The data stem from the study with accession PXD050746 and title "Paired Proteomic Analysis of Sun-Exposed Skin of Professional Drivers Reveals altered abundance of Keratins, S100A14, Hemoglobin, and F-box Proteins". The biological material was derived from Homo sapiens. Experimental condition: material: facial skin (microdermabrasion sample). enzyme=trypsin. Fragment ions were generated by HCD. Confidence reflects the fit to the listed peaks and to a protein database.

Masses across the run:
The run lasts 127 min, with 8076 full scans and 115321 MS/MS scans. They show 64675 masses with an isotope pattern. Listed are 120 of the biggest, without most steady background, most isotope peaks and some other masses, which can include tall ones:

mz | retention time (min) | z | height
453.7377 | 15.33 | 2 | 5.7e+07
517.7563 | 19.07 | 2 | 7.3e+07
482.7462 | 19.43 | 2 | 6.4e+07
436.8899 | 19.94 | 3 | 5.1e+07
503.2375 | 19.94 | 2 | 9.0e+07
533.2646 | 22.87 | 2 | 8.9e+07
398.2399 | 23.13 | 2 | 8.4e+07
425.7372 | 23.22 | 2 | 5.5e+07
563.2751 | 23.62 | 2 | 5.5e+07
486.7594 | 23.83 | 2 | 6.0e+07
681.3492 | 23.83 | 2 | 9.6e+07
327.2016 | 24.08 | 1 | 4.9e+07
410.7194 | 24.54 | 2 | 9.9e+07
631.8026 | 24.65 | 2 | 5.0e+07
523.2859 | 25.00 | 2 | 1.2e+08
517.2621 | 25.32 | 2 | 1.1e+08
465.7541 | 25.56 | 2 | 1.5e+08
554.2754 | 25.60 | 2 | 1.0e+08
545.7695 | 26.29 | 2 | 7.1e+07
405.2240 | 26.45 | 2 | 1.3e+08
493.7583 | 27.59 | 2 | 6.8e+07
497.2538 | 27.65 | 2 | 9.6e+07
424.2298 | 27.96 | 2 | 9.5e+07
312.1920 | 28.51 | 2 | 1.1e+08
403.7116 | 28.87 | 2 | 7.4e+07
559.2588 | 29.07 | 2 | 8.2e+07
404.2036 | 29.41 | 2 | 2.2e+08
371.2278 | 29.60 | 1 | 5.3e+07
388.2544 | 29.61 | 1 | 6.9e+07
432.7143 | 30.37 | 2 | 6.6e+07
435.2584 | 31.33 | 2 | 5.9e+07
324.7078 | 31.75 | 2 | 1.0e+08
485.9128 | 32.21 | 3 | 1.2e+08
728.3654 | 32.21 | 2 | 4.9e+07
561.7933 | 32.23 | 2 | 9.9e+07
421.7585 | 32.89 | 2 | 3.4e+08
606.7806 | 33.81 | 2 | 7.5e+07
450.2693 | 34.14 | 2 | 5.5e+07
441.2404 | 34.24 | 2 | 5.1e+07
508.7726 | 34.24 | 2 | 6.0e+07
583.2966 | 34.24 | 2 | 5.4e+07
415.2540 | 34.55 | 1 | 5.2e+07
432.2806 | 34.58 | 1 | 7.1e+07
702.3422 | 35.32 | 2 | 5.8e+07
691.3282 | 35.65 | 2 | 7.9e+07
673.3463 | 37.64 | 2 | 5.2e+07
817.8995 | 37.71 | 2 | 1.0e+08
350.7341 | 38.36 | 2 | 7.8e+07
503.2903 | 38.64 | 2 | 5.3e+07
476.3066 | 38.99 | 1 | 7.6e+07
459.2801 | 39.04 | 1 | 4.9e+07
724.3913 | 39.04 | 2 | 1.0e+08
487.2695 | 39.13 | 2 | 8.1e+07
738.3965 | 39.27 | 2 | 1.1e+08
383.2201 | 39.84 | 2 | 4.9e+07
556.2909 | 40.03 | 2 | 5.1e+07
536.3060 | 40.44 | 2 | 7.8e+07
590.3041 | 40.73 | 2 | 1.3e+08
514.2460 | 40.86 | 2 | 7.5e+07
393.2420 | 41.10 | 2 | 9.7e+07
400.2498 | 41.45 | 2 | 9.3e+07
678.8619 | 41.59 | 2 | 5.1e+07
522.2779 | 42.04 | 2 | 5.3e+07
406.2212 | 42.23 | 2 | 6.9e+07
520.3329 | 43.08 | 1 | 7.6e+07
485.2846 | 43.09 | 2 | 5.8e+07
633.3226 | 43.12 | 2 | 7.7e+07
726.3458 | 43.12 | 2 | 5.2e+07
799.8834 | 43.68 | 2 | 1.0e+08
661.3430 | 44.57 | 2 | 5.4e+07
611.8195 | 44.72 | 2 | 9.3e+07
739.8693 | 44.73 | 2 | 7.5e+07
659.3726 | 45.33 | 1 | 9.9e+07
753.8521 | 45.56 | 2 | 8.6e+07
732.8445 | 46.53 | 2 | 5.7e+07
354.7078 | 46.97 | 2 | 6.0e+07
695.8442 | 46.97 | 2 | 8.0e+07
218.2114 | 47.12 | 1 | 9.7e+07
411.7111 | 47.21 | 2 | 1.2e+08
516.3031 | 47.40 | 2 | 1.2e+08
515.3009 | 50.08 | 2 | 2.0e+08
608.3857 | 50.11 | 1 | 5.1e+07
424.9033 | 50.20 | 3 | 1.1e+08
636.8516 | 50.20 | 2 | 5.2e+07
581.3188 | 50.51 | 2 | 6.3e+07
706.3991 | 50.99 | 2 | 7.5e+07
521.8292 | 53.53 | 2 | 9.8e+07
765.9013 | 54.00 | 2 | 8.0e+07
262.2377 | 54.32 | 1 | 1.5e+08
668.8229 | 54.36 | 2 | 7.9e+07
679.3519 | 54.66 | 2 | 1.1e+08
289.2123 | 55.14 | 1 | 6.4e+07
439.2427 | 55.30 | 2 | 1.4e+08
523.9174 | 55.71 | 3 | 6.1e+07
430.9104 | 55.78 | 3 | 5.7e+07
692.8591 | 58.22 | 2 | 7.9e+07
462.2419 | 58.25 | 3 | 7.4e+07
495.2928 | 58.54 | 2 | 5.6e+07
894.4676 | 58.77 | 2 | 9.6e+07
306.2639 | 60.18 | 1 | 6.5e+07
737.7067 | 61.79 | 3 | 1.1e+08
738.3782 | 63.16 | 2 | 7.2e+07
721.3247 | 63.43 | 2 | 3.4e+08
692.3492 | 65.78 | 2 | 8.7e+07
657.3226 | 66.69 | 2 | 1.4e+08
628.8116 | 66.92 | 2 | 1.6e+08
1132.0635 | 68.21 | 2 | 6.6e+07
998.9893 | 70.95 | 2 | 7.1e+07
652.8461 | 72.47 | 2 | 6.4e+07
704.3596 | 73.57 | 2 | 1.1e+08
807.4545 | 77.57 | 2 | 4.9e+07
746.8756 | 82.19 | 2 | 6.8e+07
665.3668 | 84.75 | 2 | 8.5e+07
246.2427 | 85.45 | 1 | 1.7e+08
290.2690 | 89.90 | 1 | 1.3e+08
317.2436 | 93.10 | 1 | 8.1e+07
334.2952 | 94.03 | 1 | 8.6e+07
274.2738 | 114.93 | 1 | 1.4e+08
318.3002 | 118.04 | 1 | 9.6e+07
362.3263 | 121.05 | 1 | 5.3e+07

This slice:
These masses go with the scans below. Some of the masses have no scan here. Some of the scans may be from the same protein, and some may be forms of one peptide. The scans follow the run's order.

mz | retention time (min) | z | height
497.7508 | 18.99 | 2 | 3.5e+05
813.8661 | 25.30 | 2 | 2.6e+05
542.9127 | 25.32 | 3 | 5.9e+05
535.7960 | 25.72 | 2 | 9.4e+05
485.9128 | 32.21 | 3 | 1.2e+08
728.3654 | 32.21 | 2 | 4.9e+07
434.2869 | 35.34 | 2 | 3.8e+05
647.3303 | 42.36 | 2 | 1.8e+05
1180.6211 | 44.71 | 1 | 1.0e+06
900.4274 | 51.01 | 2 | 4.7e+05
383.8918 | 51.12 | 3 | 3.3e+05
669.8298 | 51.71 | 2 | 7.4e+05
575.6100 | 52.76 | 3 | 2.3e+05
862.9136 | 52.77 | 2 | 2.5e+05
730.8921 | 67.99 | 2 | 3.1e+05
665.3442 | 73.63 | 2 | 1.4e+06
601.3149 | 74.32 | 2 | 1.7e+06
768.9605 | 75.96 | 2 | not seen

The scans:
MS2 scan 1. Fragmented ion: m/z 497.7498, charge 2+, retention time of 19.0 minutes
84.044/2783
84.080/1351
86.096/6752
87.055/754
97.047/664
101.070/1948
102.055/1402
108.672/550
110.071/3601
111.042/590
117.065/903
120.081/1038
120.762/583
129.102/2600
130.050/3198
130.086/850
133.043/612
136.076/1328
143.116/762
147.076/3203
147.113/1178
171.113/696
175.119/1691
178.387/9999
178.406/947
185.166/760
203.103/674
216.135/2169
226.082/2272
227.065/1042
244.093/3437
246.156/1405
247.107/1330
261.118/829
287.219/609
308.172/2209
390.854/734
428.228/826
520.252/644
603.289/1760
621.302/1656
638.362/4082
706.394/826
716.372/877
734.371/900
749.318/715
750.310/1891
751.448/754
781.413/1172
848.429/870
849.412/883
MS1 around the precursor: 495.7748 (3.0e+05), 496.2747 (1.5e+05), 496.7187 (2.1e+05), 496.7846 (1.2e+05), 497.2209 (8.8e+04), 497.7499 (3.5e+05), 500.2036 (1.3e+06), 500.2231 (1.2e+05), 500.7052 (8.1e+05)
Candidates:
- LGHPDTLNQ, 99%
Protein: Protein S100-A9 (S100A9, P06702)
Marked peaks:
| m/z | ion |
|---|---|
| 147.08 | y1 |
| 261.12 | y2 |
| 171.11 | b2 |
| 308.17 | b3 |
| 520.25 | b5 |
| 621.30 | b6 |
| 734.37 | b7 |
| 848.43 | b8 |
| 130.05 | y1-NH3 |
| 244.09 | y2-NH3 |
| 603.29 | b6-H2O |
| 716.37 | b7-H2O |
| 143.12 | a2 |
| 84.04 | immonium Q-NH3 |
| 86.10 | immonium L/I |
| 87.06 | immonium N |
| 101.07 | immonium Q |
| 110.07 | immonium H |

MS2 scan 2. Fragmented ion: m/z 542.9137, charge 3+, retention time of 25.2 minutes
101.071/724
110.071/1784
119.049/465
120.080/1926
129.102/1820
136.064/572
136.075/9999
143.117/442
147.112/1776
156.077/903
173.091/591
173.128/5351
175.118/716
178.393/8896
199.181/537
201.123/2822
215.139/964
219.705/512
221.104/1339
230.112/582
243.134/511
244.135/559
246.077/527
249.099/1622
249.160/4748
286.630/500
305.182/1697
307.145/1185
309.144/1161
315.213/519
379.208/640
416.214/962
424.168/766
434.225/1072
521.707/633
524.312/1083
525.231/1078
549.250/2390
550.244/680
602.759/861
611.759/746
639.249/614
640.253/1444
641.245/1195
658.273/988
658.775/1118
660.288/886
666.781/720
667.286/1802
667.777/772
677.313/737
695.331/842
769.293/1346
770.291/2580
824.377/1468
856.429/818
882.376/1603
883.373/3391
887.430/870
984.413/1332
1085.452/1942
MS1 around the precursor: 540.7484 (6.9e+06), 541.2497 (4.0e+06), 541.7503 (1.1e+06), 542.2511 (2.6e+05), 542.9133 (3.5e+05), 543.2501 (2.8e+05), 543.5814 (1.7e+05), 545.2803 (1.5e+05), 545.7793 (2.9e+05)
Candidates:
- YIQHTC[+57.0215]FQDESAK, 99%
Protein: Plakophilin-1 (PKP1, Q13835)
Marked peaks:
| m/z | ion |
|---|---|
| 147.11 | y1 |
| 305.18 | y3 |
| 434.23 | y4 |
| 549.25 | y5 |
| 677.31 | y6 |
| 824.38 | y7 |
| 984.41 | y8 |
| 1085.45 | y9 |
| 611.76 | y10++ |
| 129.10 | y1-H2O |
| 201.12 | y2-NH3 |
| 416.21 | y4-H2O |
| 660.29 | y6-NH3 |
| 602.76 | y10-H2O++ |
| 666.78 | y11-H2O++ |
| 667.29 | y11-NH3++ |
| 249.16 | a2 |
| 379.21 | internal IQH |
| 101.07 | immonium Q |
| 110.07 | immonium H |
| 120.08 | immonium F |
| 136.08 | immonium Y |

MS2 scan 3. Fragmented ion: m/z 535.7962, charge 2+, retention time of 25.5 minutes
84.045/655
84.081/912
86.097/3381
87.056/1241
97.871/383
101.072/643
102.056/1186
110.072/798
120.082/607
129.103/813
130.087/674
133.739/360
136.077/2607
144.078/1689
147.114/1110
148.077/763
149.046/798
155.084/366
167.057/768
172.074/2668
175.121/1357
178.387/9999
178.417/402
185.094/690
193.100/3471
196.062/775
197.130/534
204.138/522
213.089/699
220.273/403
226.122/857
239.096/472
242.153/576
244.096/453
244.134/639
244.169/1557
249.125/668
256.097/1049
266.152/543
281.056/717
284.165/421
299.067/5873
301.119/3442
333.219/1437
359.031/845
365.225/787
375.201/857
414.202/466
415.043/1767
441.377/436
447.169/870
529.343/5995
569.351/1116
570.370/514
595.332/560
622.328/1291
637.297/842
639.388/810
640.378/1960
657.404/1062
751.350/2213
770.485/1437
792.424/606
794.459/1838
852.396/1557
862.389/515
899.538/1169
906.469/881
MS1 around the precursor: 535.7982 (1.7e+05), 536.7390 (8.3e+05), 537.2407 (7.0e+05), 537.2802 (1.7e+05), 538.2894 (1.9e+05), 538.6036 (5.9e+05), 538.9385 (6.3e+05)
Candidates:
- [+57.0215]-GGEIQPVSVK, 70%
Protein: 10 kDa heat shock protein, mitochondrial (HSPE1, P61604), if the peptide is right
Marked peaks:
| m/z | ion |
|---|---|
| 147.11 | y1 |
| 333.22 | y3 |
| 529.34 | y5 |
| 657.40 | y6 |
| 770.49 | y7 |
| 899.54 | y8 |
| 172.07 | b2 |
| 301.12 | b3 |
| 414.20 | b4 |
| 129.10 | y1-H2O |
| 130.09 | y1-NH3 |
| 639.39 | y6-H2O |
| 640.38 | y6-NH3 |
| 87.06 | a1 |
| 144.08 | a2 |
| 266.15 | internal PVS-H2O |
| 284.17 | internal PVS |
| 84.05 | immonium E-H2O |
| 84.08 | immonium K-NH3 |
| 86.10 | immonium L/I |
| 101.07 | immonium Q |
| 102.06 | immonium E |

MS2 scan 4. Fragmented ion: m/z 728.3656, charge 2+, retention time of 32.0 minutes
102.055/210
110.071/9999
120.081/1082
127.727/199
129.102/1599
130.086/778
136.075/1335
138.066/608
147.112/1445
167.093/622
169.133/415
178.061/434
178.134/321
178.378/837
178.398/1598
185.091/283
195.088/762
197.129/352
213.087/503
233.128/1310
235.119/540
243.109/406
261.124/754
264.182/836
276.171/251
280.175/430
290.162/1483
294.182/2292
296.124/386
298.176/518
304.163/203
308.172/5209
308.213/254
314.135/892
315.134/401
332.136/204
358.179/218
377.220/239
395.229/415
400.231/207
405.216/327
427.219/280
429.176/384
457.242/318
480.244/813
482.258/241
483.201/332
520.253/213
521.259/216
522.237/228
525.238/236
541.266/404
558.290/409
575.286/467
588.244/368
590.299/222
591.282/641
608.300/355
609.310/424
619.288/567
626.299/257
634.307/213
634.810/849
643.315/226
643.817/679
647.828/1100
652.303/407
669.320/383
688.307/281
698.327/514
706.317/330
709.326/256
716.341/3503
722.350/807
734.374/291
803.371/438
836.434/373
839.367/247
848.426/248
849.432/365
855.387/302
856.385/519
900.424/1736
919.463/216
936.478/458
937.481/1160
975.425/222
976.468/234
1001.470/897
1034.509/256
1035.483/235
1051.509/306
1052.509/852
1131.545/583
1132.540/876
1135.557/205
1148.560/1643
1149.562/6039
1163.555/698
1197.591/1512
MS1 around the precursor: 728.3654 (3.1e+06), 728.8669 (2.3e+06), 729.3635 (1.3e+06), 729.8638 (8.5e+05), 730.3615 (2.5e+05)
Against scan 1, this peptide measures about 461.23 Da heavier. Recurring here: that scan's b3, b5, b7 and b8. Moved by the same mass: that scan's y1 to 608.30 (y5 here), y2 to 722.35 (y6 here).
Candidates:
- LGHPDTLNQGEFK, 99%
Protein: Protein S100-A9 (S100A9, P06702)
Marked peaks:
| m/z | ion |
|---|---|
| 147.11 | y1 |
| 294.18 | y2 |
| 480.24 | y4 |
| 608.30 | y5 |
| 722.35 | y6 |
| 936.48 | y8 |
| 1051.51 | y9 |
| 1148.56 | y10 |
| 643.32 | y11++ |
| 308.17 | b3 |
| 520.25 | b5 |
| 734.37 | b7 |
| 848.43 | b8 |
| 976.47 | b9 |
| 129.10 | y1-H2O |
| 130.09 | y1-NH3 |
| 276.17 | y2-H2O |
| 405.22 | y3-H2O |
| 590.30 | y5-H2O |
| 591.28 | y5-NH3 |
| 919.46 | y8-NH3 |
| 1131.55 | y10-NH3 |
| 634.31 | y11-H2O++ |
| 634.81 | y11-NH3++ |
| 290.16 | b3-H2O |
| 280.18 | a3 |
| 296.12 | internal PDT-H2O |
| 314.14 | internal PDT |
| 427.22 | internal PDTL |
| 429.18 | internal NQGE |
| 457.24 | internal TLNQ |
| 541.27 | internal PDTLN |
| 669.32 | internal PDTLNQ |
| 102.06 | immonium E |
| 110.07 | immonium H |
| 120.08 | immonium F |

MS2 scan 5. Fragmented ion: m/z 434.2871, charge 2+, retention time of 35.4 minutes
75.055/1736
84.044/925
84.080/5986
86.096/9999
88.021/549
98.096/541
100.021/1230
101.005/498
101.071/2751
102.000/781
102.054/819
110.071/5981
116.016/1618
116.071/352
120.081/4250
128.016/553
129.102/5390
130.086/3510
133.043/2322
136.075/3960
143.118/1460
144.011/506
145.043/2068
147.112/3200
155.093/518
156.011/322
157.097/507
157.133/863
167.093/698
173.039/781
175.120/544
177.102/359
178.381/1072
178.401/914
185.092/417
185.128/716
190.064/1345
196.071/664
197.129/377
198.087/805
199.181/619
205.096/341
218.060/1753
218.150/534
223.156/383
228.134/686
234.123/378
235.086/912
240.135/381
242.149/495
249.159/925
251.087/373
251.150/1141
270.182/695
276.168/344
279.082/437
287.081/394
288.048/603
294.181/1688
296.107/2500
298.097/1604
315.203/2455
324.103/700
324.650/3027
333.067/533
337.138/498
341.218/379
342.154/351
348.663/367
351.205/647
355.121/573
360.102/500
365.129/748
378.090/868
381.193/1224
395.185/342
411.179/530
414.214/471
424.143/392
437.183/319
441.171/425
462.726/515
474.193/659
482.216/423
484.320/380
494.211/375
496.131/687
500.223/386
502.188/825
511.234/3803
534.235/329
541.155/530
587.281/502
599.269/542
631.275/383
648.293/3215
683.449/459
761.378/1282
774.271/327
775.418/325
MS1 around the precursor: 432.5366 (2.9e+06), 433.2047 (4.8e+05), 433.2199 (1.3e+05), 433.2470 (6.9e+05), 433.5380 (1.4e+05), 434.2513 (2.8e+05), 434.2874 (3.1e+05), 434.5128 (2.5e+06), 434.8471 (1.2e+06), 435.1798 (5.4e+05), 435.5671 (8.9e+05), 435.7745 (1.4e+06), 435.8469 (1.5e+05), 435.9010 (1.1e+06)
Candidates:
- IAGVLVPAK, 60%
Protein: Epiplakin (EPPK1, P58107), if the peptide is right
Marked peaks:
| m/z | ion |
|---|---|
| 147.11 | y1 |
| 218.15 | y2 |
| 315.20 | y3 |
| 683.45 | y7 |
| 185.13 | b2 |
| 242.15 | b3 |
| 341.22 | b4 |
| 129.10 | y1-H2O |
| 130.09 | y1-NH3 |
| 157.13 | a2 |
| 84.08 | immonium K-NH3 |
| 86.10 | immonium L/I |

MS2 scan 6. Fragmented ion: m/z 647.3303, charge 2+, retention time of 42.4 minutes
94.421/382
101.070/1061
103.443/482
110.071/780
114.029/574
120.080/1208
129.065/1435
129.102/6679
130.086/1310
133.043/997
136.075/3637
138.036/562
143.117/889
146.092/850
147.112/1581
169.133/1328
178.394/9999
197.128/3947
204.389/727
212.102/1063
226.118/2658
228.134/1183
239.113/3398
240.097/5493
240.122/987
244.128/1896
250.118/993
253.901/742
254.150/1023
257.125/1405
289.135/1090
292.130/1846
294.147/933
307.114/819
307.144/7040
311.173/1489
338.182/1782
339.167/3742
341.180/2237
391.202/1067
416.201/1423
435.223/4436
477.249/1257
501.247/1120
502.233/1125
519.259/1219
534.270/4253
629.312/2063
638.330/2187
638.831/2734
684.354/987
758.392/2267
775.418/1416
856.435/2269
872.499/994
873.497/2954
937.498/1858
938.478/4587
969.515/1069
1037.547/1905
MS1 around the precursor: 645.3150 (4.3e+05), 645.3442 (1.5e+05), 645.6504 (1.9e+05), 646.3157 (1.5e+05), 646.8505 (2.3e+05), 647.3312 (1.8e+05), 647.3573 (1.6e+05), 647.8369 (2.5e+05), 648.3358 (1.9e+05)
Candidates:
- QQVYQLGGIC[+57.0215]K, 90%
Protein: Plakophilin-1 (PKP1, Q13835)
Marked peaks:
| m/z | ion |
|---|---|
| 147.11 | y1 |
| 307.14 | y2 |
| 477.25 | y4 |
| 534.27 | y5 |
| 775.42 | y7 |
| 938.48 | y8 |
| 1037.55 | y9 |
| 257.13 | b2 |
| 519.26 | b4 |
| 129.10 | y1-H2O |
| 130.09 | y1-NH3 |
| 289.14 | y2-H2O |
| 758.39 | y7-NH3 |
| 239.11 | b2-H2O |
| 240.10 | b2-NH3 |
| 338.18 | b3-H2O |
| 339.17 | b3-NH3 |
| 501.25 | b4-H2O |
| 502.23 | b4-NH3 |
| 629.31 | b5-H2O |
| 856.44 | b8-H2O |
| 969.52 | b9-H2O |
| 101.07 | a1 |
| 638.33 | precursor-H2O++ |
| 638.83 | precursor-NH3++ |
| 228.13 | internal QV |
| 292.13 | internal YQ |
| 133.04 | immonium C(cam) |
| 136.08 | immonium Y |

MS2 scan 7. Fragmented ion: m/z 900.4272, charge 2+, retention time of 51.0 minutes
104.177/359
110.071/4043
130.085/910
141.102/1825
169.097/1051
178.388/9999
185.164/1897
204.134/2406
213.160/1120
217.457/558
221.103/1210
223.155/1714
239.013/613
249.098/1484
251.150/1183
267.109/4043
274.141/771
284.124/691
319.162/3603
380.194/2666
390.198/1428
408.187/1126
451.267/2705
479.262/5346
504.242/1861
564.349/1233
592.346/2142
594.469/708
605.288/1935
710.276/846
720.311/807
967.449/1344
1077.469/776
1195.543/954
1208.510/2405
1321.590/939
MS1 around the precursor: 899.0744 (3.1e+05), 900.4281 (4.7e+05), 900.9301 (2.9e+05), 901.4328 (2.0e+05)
Candidates:
- VIEHIMEDLDTNAD[+57.0215]K, 40%
- VIEHIMEDLDTNADK[+57.0215], 35%
The doubt is over which residue is modified.
Protein: Protein S100-A9 (S100A9, P06702), if the peptide is right
Marked peaks, taking the likeliest candidate:
| m/z | ion |
|---|---|
| 319.16 | y2 |
| 390.20 | y3 |
| 504.24 | y4 |
| 605.29 | y5 |
| 720.31 | y6 |
| 1077.47 | y9 |
| 1208.51 | y10 |
| 1321.59 | y11 |
| 213.16 | b2 |
| 479.26 | b4 |
| 592.35 | b5 |
| 967.45 | b8 |
| 130.09 | y1-NH3 |
| 185.16 | a2 |
| 451.27 | a4 |
| 564.35 | a5 |
| 223.16 | internal HI-CO |
| 249.10 | internal EH-H2O |
| 251.15 | internal HI |
| 267.11 | internal EH |
| 380.19 | internal IEH |
| 110.07 | immonium H |

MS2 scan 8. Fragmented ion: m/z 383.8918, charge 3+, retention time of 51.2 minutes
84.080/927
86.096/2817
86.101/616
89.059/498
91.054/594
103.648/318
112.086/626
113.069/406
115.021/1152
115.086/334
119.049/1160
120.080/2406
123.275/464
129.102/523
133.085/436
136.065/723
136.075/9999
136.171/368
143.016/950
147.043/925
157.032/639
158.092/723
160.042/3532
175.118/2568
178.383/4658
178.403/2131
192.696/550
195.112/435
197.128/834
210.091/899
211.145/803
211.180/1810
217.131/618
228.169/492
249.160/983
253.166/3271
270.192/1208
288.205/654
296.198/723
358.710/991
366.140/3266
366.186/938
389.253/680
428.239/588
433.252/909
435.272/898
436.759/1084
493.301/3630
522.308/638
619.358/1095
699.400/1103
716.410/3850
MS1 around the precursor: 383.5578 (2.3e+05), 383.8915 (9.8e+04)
Candidates: no reliable match

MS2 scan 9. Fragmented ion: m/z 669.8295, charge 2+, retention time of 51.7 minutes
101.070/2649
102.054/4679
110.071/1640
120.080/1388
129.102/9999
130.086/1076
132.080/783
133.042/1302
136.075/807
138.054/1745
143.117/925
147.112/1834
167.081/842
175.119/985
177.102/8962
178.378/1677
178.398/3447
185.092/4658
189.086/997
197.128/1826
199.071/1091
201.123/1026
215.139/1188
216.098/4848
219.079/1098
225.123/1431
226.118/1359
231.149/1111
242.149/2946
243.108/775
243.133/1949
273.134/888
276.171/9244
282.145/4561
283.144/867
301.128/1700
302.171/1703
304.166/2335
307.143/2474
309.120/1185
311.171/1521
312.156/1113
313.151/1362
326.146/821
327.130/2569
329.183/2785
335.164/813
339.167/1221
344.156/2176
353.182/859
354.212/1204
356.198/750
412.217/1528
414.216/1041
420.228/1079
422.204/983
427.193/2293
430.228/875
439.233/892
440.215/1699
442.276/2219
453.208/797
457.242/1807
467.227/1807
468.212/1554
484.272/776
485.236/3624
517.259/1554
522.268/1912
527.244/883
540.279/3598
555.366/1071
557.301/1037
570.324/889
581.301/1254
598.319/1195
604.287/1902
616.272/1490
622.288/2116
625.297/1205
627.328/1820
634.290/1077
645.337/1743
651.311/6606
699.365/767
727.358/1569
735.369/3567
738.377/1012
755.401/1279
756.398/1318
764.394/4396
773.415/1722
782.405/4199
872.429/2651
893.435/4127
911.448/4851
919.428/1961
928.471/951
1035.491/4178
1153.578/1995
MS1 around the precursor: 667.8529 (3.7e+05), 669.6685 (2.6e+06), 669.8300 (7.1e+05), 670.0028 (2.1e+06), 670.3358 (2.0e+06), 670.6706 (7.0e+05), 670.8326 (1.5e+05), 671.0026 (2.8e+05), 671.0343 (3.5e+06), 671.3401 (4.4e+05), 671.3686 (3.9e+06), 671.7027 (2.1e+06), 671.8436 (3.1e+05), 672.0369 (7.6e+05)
Candidates:
- [+57.0215]-FVYHLSDLC[+57.0215]K, 70%
Protein: Immunoglobulin J chain (JCHAIN, P01591), if the peptide is right
Marked peaks:
| m/z | ion |
|---|---|
| 147.11 | y1 |
| 307.14 | y2 |
| 420.23 | y3 |
| 622.29 | y5 |
| 735.37 | y6 |
| 872.43 | y7 |
| 1035.49 | y8 |
| 304.17 | b2 |
| 467.23 | b3 |
| 604.29 | b4 |
| 919.43 | b7 |
| 129.10 | y1-H2O |
| 130.09 | y1-NH3 |
| 699.37 | b5-H2O |
| 177.10 | a1 |
| 276.17 | a2 |
| 439.23 | a3 |
| 414.22 | internal YHL |
| 453.21 | internal HLSD |
| 110.07 | immonium H |
| 120.08 | immonium F |
| 133.04 | immonium C(cam) |
| 136.08 | immonium Y |

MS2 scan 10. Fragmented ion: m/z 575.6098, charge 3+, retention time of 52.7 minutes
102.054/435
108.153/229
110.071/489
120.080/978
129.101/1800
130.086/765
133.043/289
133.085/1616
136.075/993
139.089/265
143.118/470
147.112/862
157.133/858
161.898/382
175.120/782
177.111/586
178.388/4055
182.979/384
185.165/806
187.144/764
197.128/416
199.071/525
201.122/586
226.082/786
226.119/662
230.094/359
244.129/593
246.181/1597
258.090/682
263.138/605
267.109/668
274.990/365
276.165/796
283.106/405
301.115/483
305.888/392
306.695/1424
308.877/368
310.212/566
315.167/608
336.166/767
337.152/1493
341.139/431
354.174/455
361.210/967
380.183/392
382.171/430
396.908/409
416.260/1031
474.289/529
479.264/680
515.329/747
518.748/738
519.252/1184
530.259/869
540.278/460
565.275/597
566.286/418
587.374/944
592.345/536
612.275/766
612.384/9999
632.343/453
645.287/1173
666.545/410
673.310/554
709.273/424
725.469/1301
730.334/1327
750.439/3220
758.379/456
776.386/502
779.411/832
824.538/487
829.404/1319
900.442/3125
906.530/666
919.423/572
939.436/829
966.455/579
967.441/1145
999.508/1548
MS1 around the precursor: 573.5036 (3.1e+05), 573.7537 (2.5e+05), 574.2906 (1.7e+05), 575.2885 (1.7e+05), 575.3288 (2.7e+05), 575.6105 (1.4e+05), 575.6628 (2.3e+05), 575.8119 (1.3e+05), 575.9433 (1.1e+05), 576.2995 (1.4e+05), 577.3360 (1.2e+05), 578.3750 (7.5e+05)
Candidates:
- VIEHIMEDLDTNAD[-18.0106]K, 40%
Protein: Protein S100-A9 (S100A9, P06702), if the peptide is right
Marked peaks:
| m/z | ion |
|---|---|
| 147.11 | y1 |
| 244.13 | y2 |
| 315.17 | y3 |
| 530.26 | y5 |
| 645.29 | y6 |
| 758.38 | y7 |
| 479.26 | b4 |
| 592.35 | b5 |
| 967.44 | b8 |
| 129.10 | y1-H2O |
| 130.09 | y1-NH3 |
| 226.12 | y2-H2O |
| 185.17 | a2 |
| 102.05 | immonium E |
| 110.07 | immonium H |

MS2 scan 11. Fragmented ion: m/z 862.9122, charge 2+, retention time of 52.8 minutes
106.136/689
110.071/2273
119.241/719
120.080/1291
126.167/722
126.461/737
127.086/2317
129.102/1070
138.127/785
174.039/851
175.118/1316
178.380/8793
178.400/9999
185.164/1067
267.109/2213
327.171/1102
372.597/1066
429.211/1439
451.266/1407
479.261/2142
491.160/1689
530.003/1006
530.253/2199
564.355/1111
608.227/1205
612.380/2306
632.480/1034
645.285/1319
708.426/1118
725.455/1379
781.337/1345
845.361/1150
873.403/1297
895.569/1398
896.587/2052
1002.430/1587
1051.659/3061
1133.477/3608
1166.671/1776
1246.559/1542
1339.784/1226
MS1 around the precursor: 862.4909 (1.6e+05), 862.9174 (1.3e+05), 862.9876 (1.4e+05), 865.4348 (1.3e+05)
Candidates:
- VIEHIMEDLDTNAD[-18.0106]K, 80%
- VIEHIMEDLDT[-18.0106]NADK, 5%
The doubt is over which residue is modified.
Protein: Protein S100-A9 (S100A9, P06702)
Marked peaks, taking the likeliest candidate:
| m/z | ion |
|---|---|
| 429.21 | y4 |
| 530.25 | y5 |
| 645.29 | y6 |
| 873.40 | y8 |
| 1002.43 | y9 |
| 1133.48 | y10 |
| 1246.56 | y11 |
| 479.26 | b4 |
| 129.10 | y1-H2O |
| 781.34 | b14-NH3++ |
| 185.16 | a2 |
| 451.27 | a4 |
| 110.07 | immonium H |

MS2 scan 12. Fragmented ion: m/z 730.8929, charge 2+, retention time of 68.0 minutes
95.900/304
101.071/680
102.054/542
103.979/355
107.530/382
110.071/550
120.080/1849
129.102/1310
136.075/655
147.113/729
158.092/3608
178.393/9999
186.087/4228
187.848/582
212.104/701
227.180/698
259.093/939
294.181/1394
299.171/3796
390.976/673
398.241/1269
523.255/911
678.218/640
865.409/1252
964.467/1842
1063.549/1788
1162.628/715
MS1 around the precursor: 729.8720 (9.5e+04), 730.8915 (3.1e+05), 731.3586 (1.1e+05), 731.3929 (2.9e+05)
Candidates:
- [+57.0215]-GALVVVNDLGGDFK, 70%
Protein: Peroxisomal multifunctional enzyme type 2 (HSD17B4, P51659), if the peptide is right
Marked peaks:
| m/z | ion |
|---|---|
| 147.11 | y1 |
| 294.18 | y2 |
| 523.26 | y5 |
| 865.41 | y8 |
| 964.47 | y9 |
| 1063.55 | y10 |
| 1162.63 | y11 |
| 186.09 | b2 |
| 299.17 | b3 |
| 398.24 | b4 |
| 129.10 | y1-H2O |
| 158.09 | a2 |
| 120.08 | immonium F |

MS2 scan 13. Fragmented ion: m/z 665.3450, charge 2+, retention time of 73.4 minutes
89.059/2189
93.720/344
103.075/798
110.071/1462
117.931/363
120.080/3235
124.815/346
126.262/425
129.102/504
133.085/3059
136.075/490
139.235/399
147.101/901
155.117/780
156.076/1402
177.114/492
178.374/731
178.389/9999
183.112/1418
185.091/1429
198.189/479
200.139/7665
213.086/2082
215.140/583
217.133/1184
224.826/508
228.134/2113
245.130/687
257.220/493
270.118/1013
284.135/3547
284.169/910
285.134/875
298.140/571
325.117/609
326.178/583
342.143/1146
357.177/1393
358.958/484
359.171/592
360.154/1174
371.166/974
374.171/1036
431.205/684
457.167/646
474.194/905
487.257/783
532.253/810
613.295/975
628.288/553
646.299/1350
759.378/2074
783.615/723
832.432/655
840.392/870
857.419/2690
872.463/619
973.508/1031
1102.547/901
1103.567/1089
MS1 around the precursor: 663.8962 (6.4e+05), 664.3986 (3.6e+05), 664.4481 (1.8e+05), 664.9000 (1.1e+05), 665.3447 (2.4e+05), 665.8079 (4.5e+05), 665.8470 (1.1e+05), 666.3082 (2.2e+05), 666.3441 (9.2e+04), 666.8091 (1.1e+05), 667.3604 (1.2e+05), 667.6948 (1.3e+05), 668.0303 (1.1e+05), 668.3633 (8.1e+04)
Candidates:
- NIETIINTFHQ, 99%
Protein: Protein S100-A9 (S100A9, P06702)
Marked peaks:
| m/z | ion |
|---|---|
| 284.14 | y2 |
| 431.21 | y3 |
| 532.25 | y4 |
| 646.30 | y5 |
| 759.38 | y6 |
| 872.46 | y7 |
| 973.51 | y8 |
| 487.26 | y8++ |
| 1102.55 | y9 |
| 228.13 | b2 |
| 357.18 | b3 |
| 628.29 | y5-H2O |
| 200.14 | a2 |
| 110.07 | immonium H |
| 120.08 | immonium F |

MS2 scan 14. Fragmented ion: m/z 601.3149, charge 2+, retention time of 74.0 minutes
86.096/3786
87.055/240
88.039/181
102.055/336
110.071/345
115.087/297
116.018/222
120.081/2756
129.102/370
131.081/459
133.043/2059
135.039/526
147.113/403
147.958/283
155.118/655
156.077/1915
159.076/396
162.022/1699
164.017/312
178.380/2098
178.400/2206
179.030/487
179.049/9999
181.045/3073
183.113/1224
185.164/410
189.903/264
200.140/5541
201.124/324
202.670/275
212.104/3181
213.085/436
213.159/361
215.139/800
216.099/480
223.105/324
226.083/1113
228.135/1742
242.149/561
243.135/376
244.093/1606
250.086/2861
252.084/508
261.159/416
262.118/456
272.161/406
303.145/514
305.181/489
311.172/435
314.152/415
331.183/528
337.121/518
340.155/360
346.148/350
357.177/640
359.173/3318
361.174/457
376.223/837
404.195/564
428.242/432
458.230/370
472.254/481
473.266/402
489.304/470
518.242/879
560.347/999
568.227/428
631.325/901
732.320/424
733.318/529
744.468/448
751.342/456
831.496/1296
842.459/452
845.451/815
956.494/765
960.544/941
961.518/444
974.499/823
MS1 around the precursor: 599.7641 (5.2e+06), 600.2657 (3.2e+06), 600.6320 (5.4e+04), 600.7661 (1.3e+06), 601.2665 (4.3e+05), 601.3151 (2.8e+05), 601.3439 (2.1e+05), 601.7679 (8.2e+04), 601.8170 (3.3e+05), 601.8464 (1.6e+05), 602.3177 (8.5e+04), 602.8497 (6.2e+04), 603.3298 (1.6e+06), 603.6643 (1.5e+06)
Relative to scan 13, this peptide measures about 128.06 Da lighter. The peaks in common include scan 13's b2 and b3. Moved by the same mass: that scan's y2 to 156.08 (y1 here), y3 to 303.15 (y2 here), y4 to 404.20 (y3 here), y5 to 518.24 (y4 here), y6 to 631.33 (y5 here).
Candidates:
- NIETIINTFH, 99%
Protein: Protein S100-A9 (S100A9, P06702)
Marked peaks:
| m/z | ion |
|---|---|
| 156.08 | y1 |
| 303.15 | y2 |
| 404.20 | y3 |
| 518.24 | y4 |
| 631.33 | y5 |
| 845.45 | y7 |
| 974.50 | y8 |
| 228.14 | b2 |
| 357.18 | b3 |
| 458.23 | b4 |
| 956.49 | y8-H2O |
| 340.16 | b3-NH3 |
| 87.06 | a1 |
| 200.14 | a2 |
| 86.10 | immonium L/I |
| 102.06 | immonium E |
| 110.07 | immonium H |
| 120.08 | immonium F |

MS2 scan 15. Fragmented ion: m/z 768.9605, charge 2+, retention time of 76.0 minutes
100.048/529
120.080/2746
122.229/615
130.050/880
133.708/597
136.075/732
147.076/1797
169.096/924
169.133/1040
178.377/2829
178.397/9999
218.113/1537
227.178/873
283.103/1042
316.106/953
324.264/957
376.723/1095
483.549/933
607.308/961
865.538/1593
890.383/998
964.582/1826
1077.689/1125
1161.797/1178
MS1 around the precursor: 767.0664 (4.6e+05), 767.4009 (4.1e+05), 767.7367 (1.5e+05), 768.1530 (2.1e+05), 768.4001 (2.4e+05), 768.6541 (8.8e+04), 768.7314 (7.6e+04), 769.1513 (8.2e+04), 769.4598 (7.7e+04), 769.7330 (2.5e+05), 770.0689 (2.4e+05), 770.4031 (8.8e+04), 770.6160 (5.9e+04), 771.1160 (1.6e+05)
Candidates:
- GVLRPGTALVLLEAQ, 90%
Protein: Epiplakin (EPPK1, P58107)
Marked peaks:
| m/z | ion |
|---|---|
| 147.08 | y1 |
| 218.11 | y2 |
| 376.72 | b8++ |
| 865.54 | b9 |
| 964.58 | b10 |
| 1077.69 | b11 |
| 130.05 | y1-NH3 |

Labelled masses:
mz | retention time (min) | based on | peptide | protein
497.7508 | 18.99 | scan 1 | LGHPDTLNQ | S100A9
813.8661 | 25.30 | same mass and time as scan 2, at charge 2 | YIQHTC[+57.0215]FQDESAK | PKP1
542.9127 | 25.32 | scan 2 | YIQHTC[+57.0215]FQDESAK | PKP1
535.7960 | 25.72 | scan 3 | [+57.0215]-GGEIQPVSVK (uncertain) | HSPE1, if the peptide is right
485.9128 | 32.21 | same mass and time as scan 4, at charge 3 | LGHPDTLNQGEFK | S100A9
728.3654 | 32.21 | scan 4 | LGHPDTLNQGEFK | S100A9
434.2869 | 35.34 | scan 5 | IAGVLVPAK (uncertain) | EPPK1, if the peptide is right
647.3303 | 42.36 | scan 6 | QQVYQLGGIC[+57.0215]K | PKP1
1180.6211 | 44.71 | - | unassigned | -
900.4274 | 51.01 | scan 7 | VIEHIMEDLDTNAD[+57.0215]K (only a guess) | S100A9, if the peptide is right
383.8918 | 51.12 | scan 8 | unassigned | -
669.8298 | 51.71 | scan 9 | [+57.0215]-FVYHLSDLC[+57.0215]K (uncertain) | JCHAIN, if the peptide is right
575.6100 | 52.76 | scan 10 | VIEHIMEDLDTNAD[-18.0106]K (only a guess) | S100A9, if the peptide is right
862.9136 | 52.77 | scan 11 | VIEHIMEDLDTNAD[-18.0106]K (site uncertain) | S100A9
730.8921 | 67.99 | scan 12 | [+57.0215]-GALVVVNDLGGDFK (uncertain) | HSD17B4, if the peptide is right
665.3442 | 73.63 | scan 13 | NIETIINTFHQ | S100A9
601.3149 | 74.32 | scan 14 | NIETIINTFH | S100A9
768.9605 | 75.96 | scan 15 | GVLRPGTALVLLEAQ | EPPK1

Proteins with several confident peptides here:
- Scans 1, 4, 11, 13 and 14: 5 peptides of Protein S100-A9 (S100A9, P06702). These scans cover residues 11-21, 26-38 and 58-72 of its 114 residues. Scans 7 and 10 may belong here too.
- Scans 2 and 6: 2 peptides of Plakophilin-1 (PKP1, Q13835). These scans cover residues 268-291 of its 747 residues.